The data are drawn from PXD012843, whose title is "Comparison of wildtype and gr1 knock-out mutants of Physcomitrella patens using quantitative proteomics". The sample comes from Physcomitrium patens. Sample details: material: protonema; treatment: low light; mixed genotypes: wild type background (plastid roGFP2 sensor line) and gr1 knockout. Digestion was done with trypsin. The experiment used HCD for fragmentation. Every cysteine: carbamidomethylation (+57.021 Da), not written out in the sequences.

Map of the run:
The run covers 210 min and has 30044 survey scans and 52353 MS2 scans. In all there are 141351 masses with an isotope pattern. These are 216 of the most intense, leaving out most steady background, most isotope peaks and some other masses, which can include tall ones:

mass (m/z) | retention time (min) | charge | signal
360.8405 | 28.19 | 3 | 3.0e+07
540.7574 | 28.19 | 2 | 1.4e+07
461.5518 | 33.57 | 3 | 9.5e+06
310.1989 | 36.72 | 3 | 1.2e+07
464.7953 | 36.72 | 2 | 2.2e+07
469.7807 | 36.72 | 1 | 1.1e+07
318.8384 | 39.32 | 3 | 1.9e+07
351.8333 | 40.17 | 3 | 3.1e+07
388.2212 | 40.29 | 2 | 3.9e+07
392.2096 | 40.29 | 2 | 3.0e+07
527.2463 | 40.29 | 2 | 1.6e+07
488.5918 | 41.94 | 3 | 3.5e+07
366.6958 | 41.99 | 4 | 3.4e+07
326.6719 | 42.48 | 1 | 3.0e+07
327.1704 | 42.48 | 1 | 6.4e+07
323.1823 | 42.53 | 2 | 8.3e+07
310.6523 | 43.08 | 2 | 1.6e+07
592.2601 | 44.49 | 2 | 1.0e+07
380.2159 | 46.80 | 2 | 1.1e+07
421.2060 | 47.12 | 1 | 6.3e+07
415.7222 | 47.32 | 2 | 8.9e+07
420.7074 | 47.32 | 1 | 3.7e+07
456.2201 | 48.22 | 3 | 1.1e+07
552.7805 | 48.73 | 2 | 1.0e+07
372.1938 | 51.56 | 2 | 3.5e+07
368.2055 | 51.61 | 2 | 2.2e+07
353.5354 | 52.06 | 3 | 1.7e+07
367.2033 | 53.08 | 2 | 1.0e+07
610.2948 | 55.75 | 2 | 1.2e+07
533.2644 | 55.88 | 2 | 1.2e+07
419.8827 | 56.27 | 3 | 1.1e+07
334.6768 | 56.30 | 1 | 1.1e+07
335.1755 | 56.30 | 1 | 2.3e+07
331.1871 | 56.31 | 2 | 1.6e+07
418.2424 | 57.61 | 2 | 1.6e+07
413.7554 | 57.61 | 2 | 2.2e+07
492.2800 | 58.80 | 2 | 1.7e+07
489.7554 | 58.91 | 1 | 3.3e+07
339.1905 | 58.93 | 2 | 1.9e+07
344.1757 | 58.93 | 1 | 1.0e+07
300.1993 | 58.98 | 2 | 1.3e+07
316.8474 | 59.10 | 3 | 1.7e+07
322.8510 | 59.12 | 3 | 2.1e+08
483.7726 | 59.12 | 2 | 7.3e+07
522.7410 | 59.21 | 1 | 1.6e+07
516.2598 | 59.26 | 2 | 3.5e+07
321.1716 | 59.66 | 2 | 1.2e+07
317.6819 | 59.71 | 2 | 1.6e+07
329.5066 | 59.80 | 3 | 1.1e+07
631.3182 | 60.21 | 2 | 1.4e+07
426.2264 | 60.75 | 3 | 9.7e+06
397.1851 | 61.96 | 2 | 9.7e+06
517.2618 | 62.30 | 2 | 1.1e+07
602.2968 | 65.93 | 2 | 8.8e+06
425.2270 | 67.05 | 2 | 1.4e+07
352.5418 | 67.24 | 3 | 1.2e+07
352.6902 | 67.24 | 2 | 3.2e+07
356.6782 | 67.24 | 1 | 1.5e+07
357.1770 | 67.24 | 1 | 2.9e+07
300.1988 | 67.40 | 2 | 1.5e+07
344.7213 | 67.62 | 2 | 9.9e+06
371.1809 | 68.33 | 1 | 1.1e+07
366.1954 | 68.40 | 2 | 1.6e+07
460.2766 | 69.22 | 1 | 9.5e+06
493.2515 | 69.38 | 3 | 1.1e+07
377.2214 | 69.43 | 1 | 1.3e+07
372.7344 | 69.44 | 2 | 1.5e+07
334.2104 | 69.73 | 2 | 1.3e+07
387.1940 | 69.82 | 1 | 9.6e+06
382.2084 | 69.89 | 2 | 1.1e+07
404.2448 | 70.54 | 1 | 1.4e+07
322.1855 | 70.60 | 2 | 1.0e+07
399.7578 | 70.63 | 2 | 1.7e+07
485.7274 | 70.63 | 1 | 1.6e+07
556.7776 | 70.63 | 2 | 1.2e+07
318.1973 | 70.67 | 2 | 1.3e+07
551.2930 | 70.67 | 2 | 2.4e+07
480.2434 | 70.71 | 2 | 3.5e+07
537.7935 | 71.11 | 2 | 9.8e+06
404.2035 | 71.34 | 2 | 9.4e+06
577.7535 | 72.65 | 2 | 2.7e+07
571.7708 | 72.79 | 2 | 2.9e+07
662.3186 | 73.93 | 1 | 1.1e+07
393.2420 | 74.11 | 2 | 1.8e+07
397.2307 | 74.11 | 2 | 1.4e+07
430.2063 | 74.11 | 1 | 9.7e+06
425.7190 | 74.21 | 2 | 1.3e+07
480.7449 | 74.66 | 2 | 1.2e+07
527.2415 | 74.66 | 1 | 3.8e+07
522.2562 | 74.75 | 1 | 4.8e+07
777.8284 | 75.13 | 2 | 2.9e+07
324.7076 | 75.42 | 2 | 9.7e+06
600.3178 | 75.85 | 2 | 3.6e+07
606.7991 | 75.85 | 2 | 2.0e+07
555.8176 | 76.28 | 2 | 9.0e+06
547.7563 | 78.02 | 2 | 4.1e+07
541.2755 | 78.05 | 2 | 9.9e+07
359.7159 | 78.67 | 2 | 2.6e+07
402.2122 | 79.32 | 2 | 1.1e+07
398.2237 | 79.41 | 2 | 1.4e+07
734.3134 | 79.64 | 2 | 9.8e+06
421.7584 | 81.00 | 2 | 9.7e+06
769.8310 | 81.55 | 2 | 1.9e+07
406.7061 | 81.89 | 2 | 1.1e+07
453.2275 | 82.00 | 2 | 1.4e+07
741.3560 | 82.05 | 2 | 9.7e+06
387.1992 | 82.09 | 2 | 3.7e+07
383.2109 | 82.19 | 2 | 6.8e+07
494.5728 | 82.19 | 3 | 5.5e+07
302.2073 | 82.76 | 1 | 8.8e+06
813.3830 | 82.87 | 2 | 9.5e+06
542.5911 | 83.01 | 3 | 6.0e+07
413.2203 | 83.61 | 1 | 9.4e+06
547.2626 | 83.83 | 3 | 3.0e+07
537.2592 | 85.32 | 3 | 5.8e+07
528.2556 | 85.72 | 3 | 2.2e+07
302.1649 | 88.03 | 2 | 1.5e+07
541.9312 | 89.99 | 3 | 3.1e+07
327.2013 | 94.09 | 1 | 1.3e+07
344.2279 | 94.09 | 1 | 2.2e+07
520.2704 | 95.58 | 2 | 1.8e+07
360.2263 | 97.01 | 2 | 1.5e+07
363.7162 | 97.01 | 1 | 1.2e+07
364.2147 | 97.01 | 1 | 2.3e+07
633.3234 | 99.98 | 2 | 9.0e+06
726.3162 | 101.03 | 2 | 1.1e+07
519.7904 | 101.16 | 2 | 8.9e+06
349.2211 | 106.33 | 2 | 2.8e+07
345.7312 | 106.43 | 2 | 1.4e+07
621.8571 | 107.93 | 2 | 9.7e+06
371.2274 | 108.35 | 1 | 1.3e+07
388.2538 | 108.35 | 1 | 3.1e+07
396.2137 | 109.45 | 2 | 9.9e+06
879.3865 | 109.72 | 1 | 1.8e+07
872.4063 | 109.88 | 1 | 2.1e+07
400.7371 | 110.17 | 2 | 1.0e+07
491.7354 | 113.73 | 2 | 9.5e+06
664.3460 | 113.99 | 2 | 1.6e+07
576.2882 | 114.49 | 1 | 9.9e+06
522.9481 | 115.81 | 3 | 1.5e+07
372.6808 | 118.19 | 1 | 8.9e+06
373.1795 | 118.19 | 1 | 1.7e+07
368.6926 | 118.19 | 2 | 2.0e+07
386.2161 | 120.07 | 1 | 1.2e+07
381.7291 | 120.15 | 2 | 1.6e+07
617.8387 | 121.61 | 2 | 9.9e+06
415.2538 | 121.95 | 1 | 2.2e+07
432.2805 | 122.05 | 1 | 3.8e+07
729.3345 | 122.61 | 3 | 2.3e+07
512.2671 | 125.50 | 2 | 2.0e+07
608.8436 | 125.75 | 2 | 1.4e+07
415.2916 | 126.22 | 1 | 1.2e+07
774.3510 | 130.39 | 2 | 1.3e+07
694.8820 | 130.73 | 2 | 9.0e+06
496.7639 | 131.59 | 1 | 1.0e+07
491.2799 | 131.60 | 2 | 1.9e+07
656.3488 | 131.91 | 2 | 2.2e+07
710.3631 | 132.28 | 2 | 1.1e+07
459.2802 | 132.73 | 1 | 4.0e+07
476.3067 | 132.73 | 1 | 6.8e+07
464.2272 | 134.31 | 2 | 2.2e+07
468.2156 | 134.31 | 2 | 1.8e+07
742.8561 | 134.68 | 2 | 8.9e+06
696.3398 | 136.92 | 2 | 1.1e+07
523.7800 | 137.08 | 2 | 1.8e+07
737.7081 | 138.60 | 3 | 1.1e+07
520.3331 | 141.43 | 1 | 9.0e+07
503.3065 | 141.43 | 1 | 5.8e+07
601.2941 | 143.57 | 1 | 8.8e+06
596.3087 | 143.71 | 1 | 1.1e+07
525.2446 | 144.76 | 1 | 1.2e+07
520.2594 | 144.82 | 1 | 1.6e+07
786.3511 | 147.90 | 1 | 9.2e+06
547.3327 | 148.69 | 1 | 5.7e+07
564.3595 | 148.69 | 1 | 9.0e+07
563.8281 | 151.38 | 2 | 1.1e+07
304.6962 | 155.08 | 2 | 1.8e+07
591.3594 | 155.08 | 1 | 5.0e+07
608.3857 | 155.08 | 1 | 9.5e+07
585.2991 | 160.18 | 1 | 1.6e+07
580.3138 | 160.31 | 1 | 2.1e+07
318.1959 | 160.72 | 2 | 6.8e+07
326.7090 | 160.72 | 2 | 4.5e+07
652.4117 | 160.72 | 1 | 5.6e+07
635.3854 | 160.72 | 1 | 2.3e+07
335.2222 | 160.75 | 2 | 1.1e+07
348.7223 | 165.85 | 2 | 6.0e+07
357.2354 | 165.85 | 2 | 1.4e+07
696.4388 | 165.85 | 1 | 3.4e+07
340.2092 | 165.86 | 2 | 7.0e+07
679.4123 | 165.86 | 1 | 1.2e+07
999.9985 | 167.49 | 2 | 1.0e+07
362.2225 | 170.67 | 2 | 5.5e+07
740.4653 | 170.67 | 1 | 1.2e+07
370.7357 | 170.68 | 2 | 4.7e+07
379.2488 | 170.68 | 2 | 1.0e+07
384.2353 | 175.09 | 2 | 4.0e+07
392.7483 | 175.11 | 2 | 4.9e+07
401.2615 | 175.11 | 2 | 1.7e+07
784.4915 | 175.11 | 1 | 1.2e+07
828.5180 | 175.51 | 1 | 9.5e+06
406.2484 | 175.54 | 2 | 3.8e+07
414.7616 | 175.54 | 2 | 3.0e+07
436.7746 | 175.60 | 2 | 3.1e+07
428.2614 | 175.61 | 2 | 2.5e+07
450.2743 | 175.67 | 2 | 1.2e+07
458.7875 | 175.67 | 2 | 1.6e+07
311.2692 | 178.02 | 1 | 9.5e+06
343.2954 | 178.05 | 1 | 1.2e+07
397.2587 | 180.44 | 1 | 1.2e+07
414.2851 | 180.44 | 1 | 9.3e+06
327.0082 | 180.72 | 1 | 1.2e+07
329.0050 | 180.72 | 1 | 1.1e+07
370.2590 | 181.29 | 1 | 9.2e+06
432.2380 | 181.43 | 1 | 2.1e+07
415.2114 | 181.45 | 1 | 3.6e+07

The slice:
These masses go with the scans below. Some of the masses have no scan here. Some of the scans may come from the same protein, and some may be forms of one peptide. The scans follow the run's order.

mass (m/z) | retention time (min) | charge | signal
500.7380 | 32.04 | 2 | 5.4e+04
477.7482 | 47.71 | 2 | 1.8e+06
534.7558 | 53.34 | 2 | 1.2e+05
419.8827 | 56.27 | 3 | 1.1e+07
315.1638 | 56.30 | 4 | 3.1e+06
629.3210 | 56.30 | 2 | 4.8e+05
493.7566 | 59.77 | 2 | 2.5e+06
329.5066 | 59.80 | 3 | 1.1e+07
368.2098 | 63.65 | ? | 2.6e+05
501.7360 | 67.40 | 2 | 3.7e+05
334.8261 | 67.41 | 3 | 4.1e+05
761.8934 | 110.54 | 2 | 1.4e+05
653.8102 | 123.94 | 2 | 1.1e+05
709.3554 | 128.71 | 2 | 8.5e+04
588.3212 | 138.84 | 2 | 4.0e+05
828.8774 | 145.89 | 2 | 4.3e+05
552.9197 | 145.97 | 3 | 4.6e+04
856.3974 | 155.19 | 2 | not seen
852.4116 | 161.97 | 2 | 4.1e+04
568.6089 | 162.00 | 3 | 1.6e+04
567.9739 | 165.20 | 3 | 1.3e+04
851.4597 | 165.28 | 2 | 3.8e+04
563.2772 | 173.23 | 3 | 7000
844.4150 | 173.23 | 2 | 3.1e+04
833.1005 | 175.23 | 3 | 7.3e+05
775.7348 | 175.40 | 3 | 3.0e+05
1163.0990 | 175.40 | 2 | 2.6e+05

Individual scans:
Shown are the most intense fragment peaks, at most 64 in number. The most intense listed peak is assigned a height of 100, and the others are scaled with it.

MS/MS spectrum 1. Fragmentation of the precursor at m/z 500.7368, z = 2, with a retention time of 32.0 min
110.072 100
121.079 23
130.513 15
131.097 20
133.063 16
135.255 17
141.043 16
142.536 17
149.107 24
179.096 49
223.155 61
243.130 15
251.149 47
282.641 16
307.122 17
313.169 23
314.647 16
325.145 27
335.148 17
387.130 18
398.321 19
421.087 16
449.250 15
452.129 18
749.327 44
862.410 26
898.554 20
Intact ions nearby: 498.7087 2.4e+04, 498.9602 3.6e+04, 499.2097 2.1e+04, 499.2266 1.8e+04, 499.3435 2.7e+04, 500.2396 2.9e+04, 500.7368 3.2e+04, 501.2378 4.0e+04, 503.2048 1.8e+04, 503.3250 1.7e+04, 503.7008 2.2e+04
Marked peaks:
m/z 110.072: Imm-H
m/z 223.155: a2
m/z 251.149: b2
m/z 749.327: y6
m/z 862.410: y7
m/z 335.148: y2
Proposed peptides:
1. HLGEVECR as its M+1 isotope - 55%
2. none of these - 45%

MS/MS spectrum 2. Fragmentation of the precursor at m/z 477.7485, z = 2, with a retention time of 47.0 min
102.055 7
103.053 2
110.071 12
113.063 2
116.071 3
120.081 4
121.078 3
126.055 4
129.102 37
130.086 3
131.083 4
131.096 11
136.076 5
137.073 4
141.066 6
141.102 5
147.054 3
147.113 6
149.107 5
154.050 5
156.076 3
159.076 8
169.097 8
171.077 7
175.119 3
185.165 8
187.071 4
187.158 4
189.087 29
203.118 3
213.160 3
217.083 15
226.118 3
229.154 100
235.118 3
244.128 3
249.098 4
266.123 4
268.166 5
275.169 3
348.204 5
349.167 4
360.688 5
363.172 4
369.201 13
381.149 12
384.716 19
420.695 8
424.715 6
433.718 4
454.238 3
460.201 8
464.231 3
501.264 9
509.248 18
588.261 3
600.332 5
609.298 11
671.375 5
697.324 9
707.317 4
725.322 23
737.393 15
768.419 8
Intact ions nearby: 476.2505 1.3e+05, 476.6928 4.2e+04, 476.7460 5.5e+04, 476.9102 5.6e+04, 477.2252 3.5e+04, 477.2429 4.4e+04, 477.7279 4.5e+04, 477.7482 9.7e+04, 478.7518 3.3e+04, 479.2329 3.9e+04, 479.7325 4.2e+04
Marked peaks:
m/z 129.102: y1-H2O
m/z 384.716: y8++
m/z 501.264: y5
m/z 768.419: y8
m/z 159.076: a2
m/z 102.055: Imm-E
m/z 147.113: y1
m/z 671.375: y7
m/z 600.332: y6
m/z 187.071: b2
m/z 275.169: y3
m/z 130.086: y1-NH3
m/z 454.238: b5
Proposed peptides:
1. GEPAVPEGAK - 90%

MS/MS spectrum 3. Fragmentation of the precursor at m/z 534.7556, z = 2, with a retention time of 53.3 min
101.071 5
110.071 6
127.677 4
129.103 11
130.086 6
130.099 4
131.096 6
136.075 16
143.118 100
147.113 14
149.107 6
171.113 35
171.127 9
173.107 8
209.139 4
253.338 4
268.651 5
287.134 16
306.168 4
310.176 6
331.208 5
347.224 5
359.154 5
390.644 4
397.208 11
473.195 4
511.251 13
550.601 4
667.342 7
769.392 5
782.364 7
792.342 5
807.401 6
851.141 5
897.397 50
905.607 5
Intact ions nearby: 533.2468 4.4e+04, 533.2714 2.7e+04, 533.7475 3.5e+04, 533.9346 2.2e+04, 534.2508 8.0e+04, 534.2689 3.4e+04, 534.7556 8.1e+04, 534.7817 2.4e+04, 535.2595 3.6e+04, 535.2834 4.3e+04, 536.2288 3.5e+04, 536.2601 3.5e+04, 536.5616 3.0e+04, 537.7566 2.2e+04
Marked peaks:
m/z 143.118: a2
m/z 897.397: y8
m/z 171.113: b2
m/z 136.075: Imm-Y
m/z 147.113: y1
m/z 511.251: y4
m/z 397.208: y3
m/z 129.103: y1-H2O
m/z 667.342: y6
m/z 782.364: y7
m/z 310.176: y2
m/z 130.086: y1-NH3
Proposed peptides:
1. AVDDGVNSYK as its M+1 isotope - 99%

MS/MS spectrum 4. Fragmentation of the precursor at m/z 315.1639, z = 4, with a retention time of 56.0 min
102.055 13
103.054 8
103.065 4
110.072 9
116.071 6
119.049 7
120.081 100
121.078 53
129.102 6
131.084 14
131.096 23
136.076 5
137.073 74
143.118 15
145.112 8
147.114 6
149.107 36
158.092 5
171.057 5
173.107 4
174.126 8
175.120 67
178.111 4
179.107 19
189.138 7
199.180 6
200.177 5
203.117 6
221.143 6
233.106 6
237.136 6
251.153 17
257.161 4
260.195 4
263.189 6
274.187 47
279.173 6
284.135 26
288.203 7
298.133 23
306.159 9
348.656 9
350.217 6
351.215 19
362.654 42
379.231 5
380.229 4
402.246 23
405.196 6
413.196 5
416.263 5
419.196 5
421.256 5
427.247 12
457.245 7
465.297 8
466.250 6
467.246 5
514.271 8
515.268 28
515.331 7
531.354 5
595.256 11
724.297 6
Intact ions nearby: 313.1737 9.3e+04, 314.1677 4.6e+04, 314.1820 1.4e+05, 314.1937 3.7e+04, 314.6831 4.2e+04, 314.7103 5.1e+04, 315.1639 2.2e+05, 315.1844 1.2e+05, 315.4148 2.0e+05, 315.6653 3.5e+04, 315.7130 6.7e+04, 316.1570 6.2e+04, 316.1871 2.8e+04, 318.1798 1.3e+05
Marked peaks:
m/z 120.081: Imm-F
m/z 175.120: y1
m/z 274.187: y2
m/z 362.654: b6++
m/z 298.133: b5++
m/z 102.055: Imm-E
m/z 595.256: b5
m/z 110.072: Imm-H
m/z 724.297: b6
m/z 158.092: y1-NH3
m/z 421.256: y3
m/z 419.196: b7++
m/z 257.161: y2-NH3
Proposed peptides:
1. DREGHELFVR - 99%

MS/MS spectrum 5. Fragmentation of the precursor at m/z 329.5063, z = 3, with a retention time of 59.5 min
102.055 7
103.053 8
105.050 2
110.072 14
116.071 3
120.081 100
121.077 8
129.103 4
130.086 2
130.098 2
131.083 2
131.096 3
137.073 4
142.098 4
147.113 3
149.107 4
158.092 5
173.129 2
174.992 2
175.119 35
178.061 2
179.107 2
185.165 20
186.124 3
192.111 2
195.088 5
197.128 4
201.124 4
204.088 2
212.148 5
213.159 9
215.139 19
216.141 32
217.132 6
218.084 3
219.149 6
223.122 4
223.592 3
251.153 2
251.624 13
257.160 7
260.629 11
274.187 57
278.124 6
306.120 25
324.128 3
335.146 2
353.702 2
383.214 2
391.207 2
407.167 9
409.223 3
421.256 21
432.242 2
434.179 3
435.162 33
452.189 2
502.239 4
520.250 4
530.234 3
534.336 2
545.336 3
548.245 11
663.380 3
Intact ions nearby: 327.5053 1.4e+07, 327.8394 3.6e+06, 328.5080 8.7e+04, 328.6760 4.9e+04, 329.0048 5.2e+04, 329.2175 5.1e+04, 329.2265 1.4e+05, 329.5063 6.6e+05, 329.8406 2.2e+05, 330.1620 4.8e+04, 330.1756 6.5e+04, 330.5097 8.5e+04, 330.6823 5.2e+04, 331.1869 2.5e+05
Compared with scan 4, the neutral mass is about 271.13 Da lighter. Shared peaks include scan 4's y1, y2 and y3. Shifted by that mass: scan 4's b5 to 324.128 (b3 here).
Marked peaks:
m/z 120.081: Imm-F
m/z 274.187: y2
m/z 175.119: y1
m/z 435.162: b4-H2O
m/z 306.120: b3-H2O
m/z 421.256: y3
m/z 110.072: Imm-H
m/z 548.245: b5-H2O
m/z 257.160: y2-NH3
m/z 102.055: a1
m/z 158.092: y1-NH3
m/z 195.088: int. GH
m/z 663.380: y5
m/z 324.128: b3
m/z 218.084: b4-H2O++
m/z 534.336: y4
Proposed peptides:
1. EGHELFVR - 99%

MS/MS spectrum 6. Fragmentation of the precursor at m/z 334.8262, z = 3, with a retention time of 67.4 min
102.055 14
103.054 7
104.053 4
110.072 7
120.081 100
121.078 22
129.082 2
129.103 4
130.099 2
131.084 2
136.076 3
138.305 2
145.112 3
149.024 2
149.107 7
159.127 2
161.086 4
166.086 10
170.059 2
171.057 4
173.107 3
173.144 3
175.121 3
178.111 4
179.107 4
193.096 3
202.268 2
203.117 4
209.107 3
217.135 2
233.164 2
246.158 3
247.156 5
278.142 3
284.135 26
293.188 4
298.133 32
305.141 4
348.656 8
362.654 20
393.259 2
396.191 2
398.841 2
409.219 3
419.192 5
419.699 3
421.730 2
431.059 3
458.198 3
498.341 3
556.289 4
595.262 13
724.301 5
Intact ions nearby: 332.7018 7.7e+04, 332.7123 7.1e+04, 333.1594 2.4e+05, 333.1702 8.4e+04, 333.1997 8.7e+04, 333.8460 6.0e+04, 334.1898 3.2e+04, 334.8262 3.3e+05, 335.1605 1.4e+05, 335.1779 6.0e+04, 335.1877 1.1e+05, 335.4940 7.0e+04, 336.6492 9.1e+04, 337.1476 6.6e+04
Compared with scan 4, the neutral mass is about 255.17 Da lighter. The peaks in common include that scan's b5, b5++, b6, b6++ and b7++. Shifted by that mass: scan 4's y3 to 166.086 (y1 here).
Marked peaks:
m/z 120.081: Imm-F
m/z 298.133: b5++
m/z 362.654: b6++
m/z 102.055: Imm-E
m/z 595.262: b5
m/z 166.086: y1
m/z 110.072: Imm-H
m/z 419.192: b7++
m/z 724.301: b6
m/z 458.198: b4
Proposed peptides:
1. DREGHELF - 85%
2. none of these - 15%

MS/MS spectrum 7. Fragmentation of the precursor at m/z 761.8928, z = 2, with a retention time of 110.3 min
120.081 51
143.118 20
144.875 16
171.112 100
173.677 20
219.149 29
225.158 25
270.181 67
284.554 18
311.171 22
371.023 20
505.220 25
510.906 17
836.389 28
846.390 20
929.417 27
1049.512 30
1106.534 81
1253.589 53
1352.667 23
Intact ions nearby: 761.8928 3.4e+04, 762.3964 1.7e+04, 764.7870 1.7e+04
Marked peaks:
m/z 171.112: b2
m/z 1106.534: y12
m/z 270.181: b3
m/z 1253.589: y13
m/z 120.081: Imm-F
m/z 1049.512: y11
m/z 836.389: y8
m/z 1352.667: y14
m/z 143.118: a2
Proposed peptides:
1. VAVFGGGVDTAATETK - 90%

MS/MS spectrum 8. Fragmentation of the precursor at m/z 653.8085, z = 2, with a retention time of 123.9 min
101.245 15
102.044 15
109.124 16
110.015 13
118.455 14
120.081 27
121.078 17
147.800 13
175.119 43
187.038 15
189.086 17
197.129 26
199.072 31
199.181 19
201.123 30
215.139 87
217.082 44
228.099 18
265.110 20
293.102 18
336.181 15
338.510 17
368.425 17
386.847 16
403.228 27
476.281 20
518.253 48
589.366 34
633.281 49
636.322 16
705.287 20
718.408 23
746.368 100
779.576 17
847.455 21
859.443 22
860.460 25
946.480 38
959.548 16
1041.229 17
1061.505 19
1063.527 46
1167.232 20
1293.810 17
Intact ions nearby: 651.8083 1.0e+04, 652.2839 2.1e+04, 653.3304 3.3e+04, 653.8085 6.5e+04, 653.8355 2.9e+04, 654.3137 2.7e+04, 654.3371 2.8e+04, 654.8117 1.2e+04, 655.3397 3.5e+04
Marked peaks:
m/z 746.368: y6
m/z 633.281: y5
m/z 518.253: y4
m/z 175.119: y1
m/z 946.480: y8
m/z 403.228: y3
m/z 859.443: y7
m/z 1061.505: y9
m/z 228.099: b3-H2O
Proposed peptides:
1. GSTDSLLDDVER - 99%
Probable co-eluting peptide: ELSEEELTSLR [z=2] - y4 476.281, y5 589.366, y6 718.408, y9 1063.527

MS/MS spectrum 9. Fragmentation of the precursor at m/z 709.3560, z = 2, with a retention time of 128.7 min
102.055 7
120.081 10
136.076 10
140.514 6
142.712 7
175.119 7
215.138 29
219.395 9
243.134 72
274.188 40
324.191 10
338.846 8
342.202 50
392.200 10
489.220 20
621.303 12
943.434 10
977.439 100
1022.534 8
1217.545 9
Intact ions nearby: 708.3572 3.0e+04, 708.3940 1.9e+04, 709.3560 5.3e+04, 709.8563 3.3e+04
Marked peaks:
m/z 977.439: y9
m/z 243.134: b2
m/z 342.202: b3
m/z 274.188: y2
m/z 215.138: a2
m/z 489.220: y9++
m/z 621.303: y5
m/z 324.191: b3-H2O
m/z 102.055: a1
m/z 175.119: y1
Proposed peptides:
1. ELVVPGSDTMDVR - 99%

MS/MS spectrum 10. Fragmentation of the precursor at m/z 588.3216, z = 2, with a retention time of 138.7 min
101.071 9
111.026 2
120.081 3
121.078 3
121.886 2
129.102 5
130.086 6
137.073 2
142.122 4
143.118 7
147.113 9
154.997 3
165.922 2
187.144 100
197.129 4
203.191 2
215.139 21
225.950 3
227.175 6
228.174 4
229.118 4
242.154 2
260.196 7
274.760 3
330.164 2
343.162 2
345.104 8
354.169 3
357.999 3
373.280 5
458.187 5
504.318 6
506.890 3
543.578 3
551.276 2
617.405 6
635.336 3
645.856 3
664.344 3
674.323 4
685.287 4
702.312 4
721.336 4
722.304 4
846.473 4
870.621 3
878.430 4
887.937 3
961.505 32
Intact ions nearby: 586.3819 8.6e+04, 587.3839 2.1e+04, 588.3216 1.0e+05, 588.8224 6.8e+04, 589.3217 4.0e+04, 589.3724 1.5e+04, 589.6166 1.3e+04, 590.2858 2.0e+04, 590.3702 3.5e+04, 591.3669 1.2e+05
Marked peaks:
m/z 187.144: a2
m/z 961.505: y9
m/z 215.139: b2
m/z 147.113: y1
m/z 260.196: y2
m/z 130.086: y1-NH3
m/z 129.102: y1-H2O
m/z 702.312: b7-H2O
m/z 846.473: y8
m/z 229.118: int. ID
m/z 197.129: b2-H2O
m/z 330.164: b3
Proposed peptides:
1. TIDSATMPVIK - 90%

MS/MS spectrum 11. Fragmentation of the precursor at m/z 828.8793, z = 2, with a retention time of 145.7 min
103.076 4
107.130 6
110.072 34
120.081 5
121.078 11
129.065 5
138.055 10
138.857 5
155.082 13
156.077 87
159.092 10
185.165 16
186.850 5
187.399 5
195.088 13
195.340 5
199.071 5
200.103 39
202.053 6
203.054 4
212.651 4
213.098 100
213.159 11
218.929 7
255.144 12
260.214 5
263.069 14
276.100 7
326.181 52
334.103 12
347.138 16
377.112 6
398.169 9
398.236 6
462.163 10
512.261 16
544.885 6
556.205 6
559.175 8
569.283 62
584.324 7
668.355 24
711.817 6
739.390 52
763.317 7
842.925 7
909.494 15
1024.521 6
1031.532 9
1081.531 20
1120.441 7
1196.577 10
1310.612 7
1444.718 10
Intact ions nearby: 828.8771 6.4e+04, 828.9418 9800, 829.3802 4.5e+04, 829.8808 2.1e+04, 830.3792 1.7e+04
Marked peaks:
m/z 213.098: y2
m/z 156.077: y1
m/z 569.283: y5
m/z 739.390: y7
m/z 326.181: y3
m/z 200.103: b3
m/z 110.072: Imm-H
m/z 668.355: y6
m/z 347.138: b4
m/z 512.261: y4
m/z 909.494: y9
m/z 263.069: int. M[Oxidation]D
m/z 195.088: y2-H2O
m/z 159.092: Imm-W
m/z 462.163: b5
m/z 398.169: b5-CH4SO
m/z 276.100: int. GAM[Oxidation]
m/z 1310.612: y13
m/z 377.112: int. M[Oxidation]DN
m/z 1024.521: y10
m/z 129.065: b2
Proposed peptides:
1. AGAM[Oxidation]DNGDGIAVGWLGH - 99%

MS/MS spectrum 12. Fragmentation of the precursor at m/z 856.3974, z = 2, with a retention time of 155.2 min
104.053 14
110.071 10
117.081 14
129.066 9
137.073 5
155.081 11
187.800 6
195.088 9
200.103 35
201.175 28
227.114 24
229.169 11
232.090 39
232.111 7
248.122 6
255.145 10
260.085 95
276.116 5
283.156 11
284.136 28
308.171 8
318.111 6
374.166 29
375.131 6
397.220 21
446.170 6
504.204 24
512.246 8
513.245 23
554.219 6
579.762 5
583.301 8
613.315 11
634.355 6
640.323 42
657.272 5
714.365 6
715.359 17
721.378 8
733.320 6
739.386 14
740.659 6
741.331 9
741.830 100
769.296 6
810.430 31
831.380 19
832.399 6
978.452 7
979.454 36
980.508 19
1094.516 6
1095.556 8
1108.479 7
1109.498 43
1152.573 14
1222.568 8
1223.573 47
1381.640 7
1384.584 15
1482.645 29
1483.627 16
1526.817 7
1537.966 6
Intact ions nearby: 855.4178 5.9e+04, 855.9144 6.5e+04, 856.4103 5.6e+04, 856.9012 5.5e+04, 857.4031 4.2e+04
Marked peaks:
m/z 640.323: y6
m/z 200.103: b3
m/z 810.430: y8
m/z 284.136: y3
m/z 227.114: y2
m/z 397.220: y4
m/z 739.386: y7
m/z 104.053: Imm-M
m/z 1152.573: y12
m/z 110.071: Imm-H
m/z 129.066: b2
m/z 1095.556: y11
m/z 583.301: y5
m/z 308.171: int. LGH
m/z 1381.640: y14
m/z 446.170: b5
m/z 375.131: int. GAMD
m/z 318.111: int. AMD
Proposed peptides:
1. AGAMDNGDGIAVGWLGHA - 99%

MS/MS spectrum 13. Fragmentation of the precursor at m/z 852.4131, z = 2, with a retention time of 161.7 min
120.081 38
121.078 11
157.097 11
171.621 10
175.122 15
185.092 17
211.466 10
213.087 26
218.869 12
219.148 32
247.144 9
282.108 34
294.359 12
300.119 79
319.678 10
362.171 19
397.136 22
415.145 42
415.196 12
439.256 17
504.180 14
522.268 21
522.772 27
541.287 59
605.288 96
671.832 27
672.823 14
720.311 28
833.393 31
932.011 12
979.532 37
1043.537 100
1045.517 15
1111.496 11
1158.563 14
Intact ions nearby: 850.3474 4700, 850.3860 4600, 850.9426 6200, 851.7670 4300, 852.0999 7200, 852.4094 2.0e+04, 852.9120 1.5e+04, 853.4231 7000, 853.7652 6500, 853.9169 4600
Marked peaks:
m/z 1043.537: y8
m/z 605.288: y4
m/z 300.119: int. DPS
m/z 541.287: y4-CH4SO
m/z 415.145: int. DPSD
m/z 120.081: Imm-F
m/z 979.532: y8-CH4SO
m/z 282.108: int. DPS-H2O
m/z 219.148: a2
m/z 833.393: y6
m/z 720.311: y5
m/z 671.832: y11++
m/z 522.772: y8++ isotope
m/z 213.087: int. DP
m/z 522.268: y8++
m/z 362.171: b3
m/z 185.092: int. PS
m/z 439.256: int. DPIL
m/z 175.122: y1
m/z 1158.563: y9
m/z 157.097: int. PS-CO
m/z 247.144: b2
Proposed peptides:
1. VFDPSDPILDPM[Oxidation]WR - 99%

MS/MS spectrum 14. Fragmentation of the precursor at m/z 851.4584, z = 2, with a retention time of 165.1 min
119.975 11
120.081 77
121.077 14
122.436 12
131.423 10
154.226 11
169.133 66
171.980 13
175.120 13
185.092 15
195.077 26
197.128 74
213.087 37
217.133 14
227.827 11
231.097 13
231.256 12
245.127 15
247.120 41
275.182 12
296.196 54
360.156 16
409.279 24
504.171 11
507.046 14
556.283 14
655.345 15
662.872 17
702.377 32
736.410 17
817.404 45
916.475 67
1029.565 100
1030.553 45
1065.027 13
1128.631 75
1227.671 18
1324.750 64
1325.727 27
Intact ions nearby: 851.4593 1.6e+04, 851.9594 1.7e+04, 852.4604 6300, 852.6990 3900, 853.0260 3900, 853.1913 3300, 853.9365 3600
Marked peaks:
m/z 1029.565: y9
m/z 120.081: Imm-F
m/z 1128.631: y10
m/z 197.128: int. PV
m/z 916.475: y8
m/z 169.133: int. PV-CO
m/z 1324.750: y12
m/z 296.196: int. PVV
m/z 817.404: y7
m/z 213.087: b2-H2O
m/z 702.377: y6
m/z 409.279: int. PVVL
m/z 1227.671: y11
m/z 736.410: y13++
m/z 662.872: y12++
m/z 360.156: b3-H2O
m/z 655.345: b6-H2O
m/z 245.127: int. FP
m/z 217.133: int. FP-CO
m/z 556.283: b5-H2O
m/z 175.120: y1
m/z 231.097: b2
Proposed peptides:
1. ETFPVVLVDEEGIVR - 99%

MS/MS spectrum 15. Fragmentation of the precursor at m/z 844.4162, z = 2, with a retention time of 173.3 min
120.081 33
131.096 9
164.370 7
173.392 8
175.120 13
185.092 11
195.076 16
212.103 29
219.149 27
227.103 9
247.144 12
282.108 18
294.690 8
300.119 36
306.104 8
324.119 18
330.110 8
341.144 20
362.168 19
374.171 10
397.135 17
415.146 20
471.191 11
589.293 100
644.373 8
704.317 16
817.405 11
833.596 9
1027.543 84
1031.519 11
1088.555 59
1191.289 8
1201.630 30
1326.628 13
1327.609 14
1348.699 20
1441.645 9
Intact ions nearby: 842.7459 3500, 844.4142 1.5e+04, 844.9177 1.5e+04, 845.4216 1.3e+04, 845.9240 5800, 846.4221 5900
Against scan 13, this peptide measures about 15.99 Da lighter. The peaks in common include that scan's b2, b3 and y1. Moved by the same mass: that scan's y4 to 589.293, y5 to 704.317, y6 to 817.405, y8 to 1027.543.
Marked peaks:
m/z 589.293: y4
m/z 1027.543: y8
m/z 300.119: int. DPS
m/z 120.081: Imm-F
m/z 219.149: a2
m/z 415.146: int. DPSD
m/z 362.168: b3
m/z 282.108: int. DPS-H2O
m/z 704.317: y5
m/z 1327.609: b12
m/z 175.120: y1
m/z 1326.628: y11
m/z 247.144: b2
m/z 817.405: y6
m/z 185.092: int. PS
Proposed peptides:
1. VFDPSDPILDPMWR - 99%

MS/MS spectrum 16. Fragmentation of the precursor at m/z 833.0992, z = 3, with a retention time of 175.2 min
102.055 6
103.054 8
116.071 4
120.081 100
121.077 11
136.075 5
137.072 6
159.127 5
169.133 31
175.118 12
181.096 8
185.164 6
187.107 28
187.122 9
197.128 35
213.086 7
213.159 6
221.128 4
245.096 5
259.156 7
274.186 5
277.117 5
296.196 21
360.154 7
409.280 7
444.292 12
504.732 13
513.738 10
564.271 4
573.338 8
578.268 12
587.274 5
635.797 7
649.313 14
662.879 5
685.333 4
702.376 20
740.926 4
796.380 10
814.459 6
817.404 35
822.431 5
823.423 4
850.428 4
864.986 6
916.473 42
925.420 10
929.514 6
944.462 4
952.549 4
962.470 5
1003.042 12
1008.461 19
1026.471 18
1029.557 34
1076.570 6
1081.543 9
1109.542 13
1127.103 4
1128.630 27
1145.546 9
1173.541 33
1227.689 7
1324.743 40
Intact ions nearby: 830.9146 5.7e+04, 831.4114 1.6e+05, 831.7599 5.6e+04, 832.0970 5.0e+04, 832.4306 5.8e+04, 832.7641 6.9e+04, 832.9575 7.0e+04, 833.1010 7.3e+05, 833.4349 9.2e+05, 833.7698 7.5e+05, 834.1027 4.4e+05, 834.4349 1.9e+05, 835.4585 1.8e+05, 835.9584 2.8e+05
Against scan 14, the neutral mass is about 795.37 Da heavier. Shared peaks include scan 14's y6, y7, y8, y9, y10, y11, y12 and y12++. Shifted by that mass: that scan's b2 to 1026.471 (b8 here).
Marked peaks:
m/z 120.081: Imm-F
m/z 916.473: y8
m/z 1324.743: y12
m/z 817.404: y7
m/z 197.128: int. PV
m/z 1029.557: y9
m/z 1173.541: b9
m/z 169.133: int. PV-CO
m/z 1128.630: y10
m/z 296.196: int. PVV
m/z 702.376: y6
m/z 1008.461: b8-H2O
m/z 1026.471: b8
m/z 649.313: b5
m/z 1109.542: b9-CH4SO
m/z 504.732: b8-H2O++
m/z 578.268: b9-H2O++
m/z 175.118: y1
m/z 444.292: y4
m/z 796.380: b6
m/z 513.738: b8++
m/z 925.420: b7
m/z 1145.546: a9
m/z 573.338: y5
m/z 635.797: b10++
m/z 1227.689: y11
m/z 409.280: int. PVVL
m/z 185.164: int. VL-CO
m/z 102.055: Imm-E
m/z 213.159: int. VL
m/z 274.186: y2
m/z 587.274: b9++
m/z 962.470: b8-CH4SO
m/z 245.096: int. M[Oxidation]P
m/z 662.879: y12++
m/z 277.117: int. FE
m/z 685.333: b11++
Proposed peptides:
1. RM[Oxidation]PTFFETFPVVLVDEEGIVR - 99%

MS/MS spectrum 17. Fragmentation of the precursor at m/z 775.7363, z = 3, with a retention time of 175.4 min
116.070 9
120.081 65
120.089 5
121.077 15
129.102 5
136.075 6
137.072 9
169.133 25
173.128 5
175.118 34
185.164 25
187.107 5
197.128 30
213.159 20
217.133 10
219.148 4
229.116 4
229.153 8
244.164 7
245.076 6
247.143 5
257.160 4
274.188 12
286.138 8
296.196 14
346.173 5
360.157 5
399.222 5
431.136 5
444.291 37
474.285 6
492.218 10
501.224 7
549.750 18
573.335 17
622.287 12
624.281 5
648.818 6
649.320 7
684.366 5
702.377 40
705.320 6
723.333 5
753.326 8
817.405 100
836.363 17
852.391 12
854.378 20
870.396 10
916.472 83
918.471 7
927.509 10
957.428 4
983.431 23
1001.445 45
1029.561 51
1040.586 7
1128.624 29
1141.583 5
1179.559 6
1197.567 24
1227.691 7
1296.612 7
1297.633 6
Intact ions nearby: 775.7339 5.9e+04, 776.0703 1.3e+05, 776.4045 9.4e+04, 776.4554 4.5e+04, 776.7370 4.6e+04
Against scan 14, the neutral mass is about 623.28 Da heavier. The peaks in common include that scan's y1, y6, y7, y8, y9, y10 and y11. Shifted by that mass: scan 14's b2 to 854.378 (b7 here).
Marked peaks:
m/z 817.405: y7
m/z 916.472: y8
m/z 120.081: Imm-F
m/z 1029.561: y9
m/z 1001.445: b8
m/z 702.377: y6
m/z 444.291: y4
m/z 175.118: y1
m/z 197.128: int. PV
m/z 1128.624: y10
m/z 169.133: int. PV-CO
m/z 185.164: int. VL-CO
m/z 1197.567: b10
m/z 983.431: b8-H2O
m/z 854.378: b7
m/z 213.159: int. VL
m/z 573.335: y5
m/z 836.363: b7-H2O
m/z 296.196: int. PVV
m/z 622.287: int. PTFFE
m/z 274.188: y2
m/z 753.326: b6
m/z 1227.691: y11
m/z 1179.559: b10-H2O
m/z 245.076: int. DE
m/z 684.366: y6-H2O
m/z 346.173: int. PTF
m/z 723.333: int. PTFFET
m/z 624.281: b5
m/z 399.222: int. EGIV
m/z 257.160: y2-NH3
Proposed peptides:
1. MPTFFETFPVVLVDEEGIVR - 98%

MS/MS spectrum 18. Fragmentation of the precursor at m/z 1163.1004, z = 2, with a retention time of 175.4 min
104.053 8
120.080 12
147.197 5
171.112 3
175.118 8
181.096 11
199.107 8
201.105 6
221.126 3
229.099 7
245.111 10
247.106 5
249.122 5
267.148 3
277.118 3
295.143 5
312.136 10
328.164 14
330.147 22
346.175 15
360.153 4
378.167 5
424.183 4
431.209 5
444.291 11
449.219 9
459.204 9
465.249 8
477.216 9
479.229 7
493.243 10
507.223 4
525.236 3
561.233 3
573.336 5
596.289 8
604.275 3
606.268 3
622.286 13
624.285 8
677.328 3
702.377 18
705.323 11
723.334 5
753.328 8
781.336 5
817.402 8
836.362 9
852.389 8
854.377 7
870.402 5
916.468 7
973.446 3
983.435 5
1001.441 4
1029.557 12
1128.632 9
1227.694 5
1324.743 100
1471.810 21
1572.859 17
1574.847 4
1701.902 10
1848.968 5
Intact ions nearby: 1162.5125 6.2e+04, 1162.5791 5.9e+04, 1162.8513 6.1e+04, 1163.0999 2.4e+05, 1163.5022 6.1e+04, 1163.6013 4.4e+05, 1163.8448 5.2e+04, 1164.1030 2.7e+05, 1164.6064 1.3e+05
Same neutral mass as scan 17, in a different charge state and at about the same time. Recurring here: scan 17's y4, y5, y6, y7, y8, y9, y10 and y11.
Marked peaks:
m/z 1324.743: y12
m/z 330.147: b3
m/z 1471.810: y13
m/z 702.377: y6
m/z 1572.859: y14
m/z 346.175: int. PTF
m/z 328.164: int. PTF-H2O
m/z 622.286: int. PTFFE
m/z 1029.557: y9
m/z 120.080: Imm-F
m/z 444.291: y4
m/z 181.096: int. PT-H2O
m/z 493.243: int. PTFF
m/z 312.136: b3-H2O
m/z 1701.902: y15
m/z 477.216: b4
m/z 449.219: a4
m/z 836.362: b7-H2O
m/z 459.204: b4-H2O
m/z 1128.632: y10
m/z 596.289: a5
m/z 199.107: int. PT
m/z 753.328: b6
m/z 817.402: y7
m/z 104.053: Imm-M
m/z 624.285: b5
m/z 175.118: y1
m/z 916.468: y8
m/z 229.099: b2
m/z 854.377: b7
m/z 201.105: a2
m/z 1848.968: y16
m/z 723.334: int. PTFFET
m/z 983.435: b8-H2O
m/z 249.122: int. TF
m/z 1227.694: y11
m/z 573.336: y5
m/z 295.143: int. FF
m/z 378.167: int. FET
m/z 360.153: int. FET-H2O
m/z 424.183: int. FFE
m/z 1001.441: b8
m/z 277.118: int. FE
m/z 221.126: int. TF-CO
m/z 525.236: int. TFFE
m/z 267.148: int. FF-CO
m/z 171.112: int. GI
m/z 973.446: a8
m/z 606.268: b5-H2O
Proposed peptides:
1. MPTFFETFPVVLVDEEGIVR - 99%

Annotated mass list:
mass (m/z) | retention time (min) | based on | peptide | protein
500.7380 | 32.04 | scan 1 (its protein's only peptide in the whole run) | HLGEVECR as its M+1 isotope (uncertain) | FG-GAP repeat-containing protein (A0A2K1L4J6), if the peptide is right (rests on one peptide)
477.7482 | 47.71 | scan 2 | GEPAVPEGAK | PpGLP5
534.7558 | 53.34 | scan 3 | AVDDGVNSYK as its M+1 isotope | CCT-theta (A9U1I5)
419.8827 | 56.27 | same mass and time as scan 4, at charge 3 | DREGHELFVR | psbB
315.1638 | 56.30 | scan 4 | DREGHELFVR | psbB
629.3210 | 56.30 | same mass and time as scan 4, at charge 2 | DREGHELFVR | psbB
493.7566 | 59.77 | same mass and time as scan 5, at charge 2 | EGHELFVR | psbB
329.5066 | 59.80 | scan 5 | EGHELFVR | psbB
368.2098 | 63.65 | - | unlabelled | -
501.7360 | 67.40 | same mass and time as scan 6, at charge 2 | DREGHELF | psbB
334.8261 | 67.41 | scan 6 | DREGHELF | psbB
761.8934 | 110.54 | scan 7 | VAVFGGGVDTAATETK | CCT-theta (A9U1I5)
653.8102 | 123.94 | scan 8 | GSTDSLLDDVER | CCT-theta (A9U1I5)
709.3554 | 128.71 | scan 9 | ELVVPGSDTMDVR | CCT-theta (A9U1I5)
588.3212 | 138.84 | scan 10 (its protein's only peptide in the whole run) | TIDSATMPVIK | DCD domain-containing protein (A0A7I4FHZ2) (rests on one peptide)
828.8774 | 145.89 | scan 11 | AGAM[Oxidation]DNGDGIAVGWLGH | psbB
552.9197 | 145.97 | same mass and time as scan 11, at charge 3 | AGAM[Oxidation]DNGDGIAVGWLGH | psbB
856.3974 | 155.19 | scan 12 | AGAMDNGDGIAVGWLGHA | psbB
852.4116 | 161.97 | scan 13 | VFDPSDPILDPM[Oxidation]WR | psbB
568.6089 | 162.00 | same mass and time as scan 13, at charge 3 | VFDPSDPILDPM[Oxidation]WR | psbB
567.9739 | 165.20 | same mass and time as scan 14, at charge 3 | ETFPVVLVDEEGIVR | psbB
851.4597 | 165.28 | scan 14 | ETFPVVLVDEEGIVR | psbB
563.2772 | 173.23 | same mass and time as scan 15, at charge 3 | VFDPSDPILDPMWR | psbB
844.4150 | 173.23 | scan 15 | VFDPSDPILDPMWR | psbB
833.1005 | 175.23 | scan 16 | RM[Oxidation]PTFFETFPVVLVDEEGIVR | psbB
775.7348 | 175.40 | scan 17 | MPTFFETFPVVLVDEEGIVR | psbB
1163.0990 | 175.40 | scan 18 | MPTFFETFPVVLVDEEGIVR | psbB

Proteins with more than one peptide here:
- Scans 3, 7, 8 and 9: 4 peptides of CCT-theta (LOC112292691, A9U1I5). These scans cover residues 147-159, 244-259 and 384-405 of its 548 residues.
- Scans 4, 5, 6, 11, 12, 13, 14, 15, 16, 17 and 18: 9 peptides of Photosystem II CP47 reaction center protein (psbB, Q6YXM8). These scans cover residues 44-57, 327-344 and 348-378 of its 512 residues.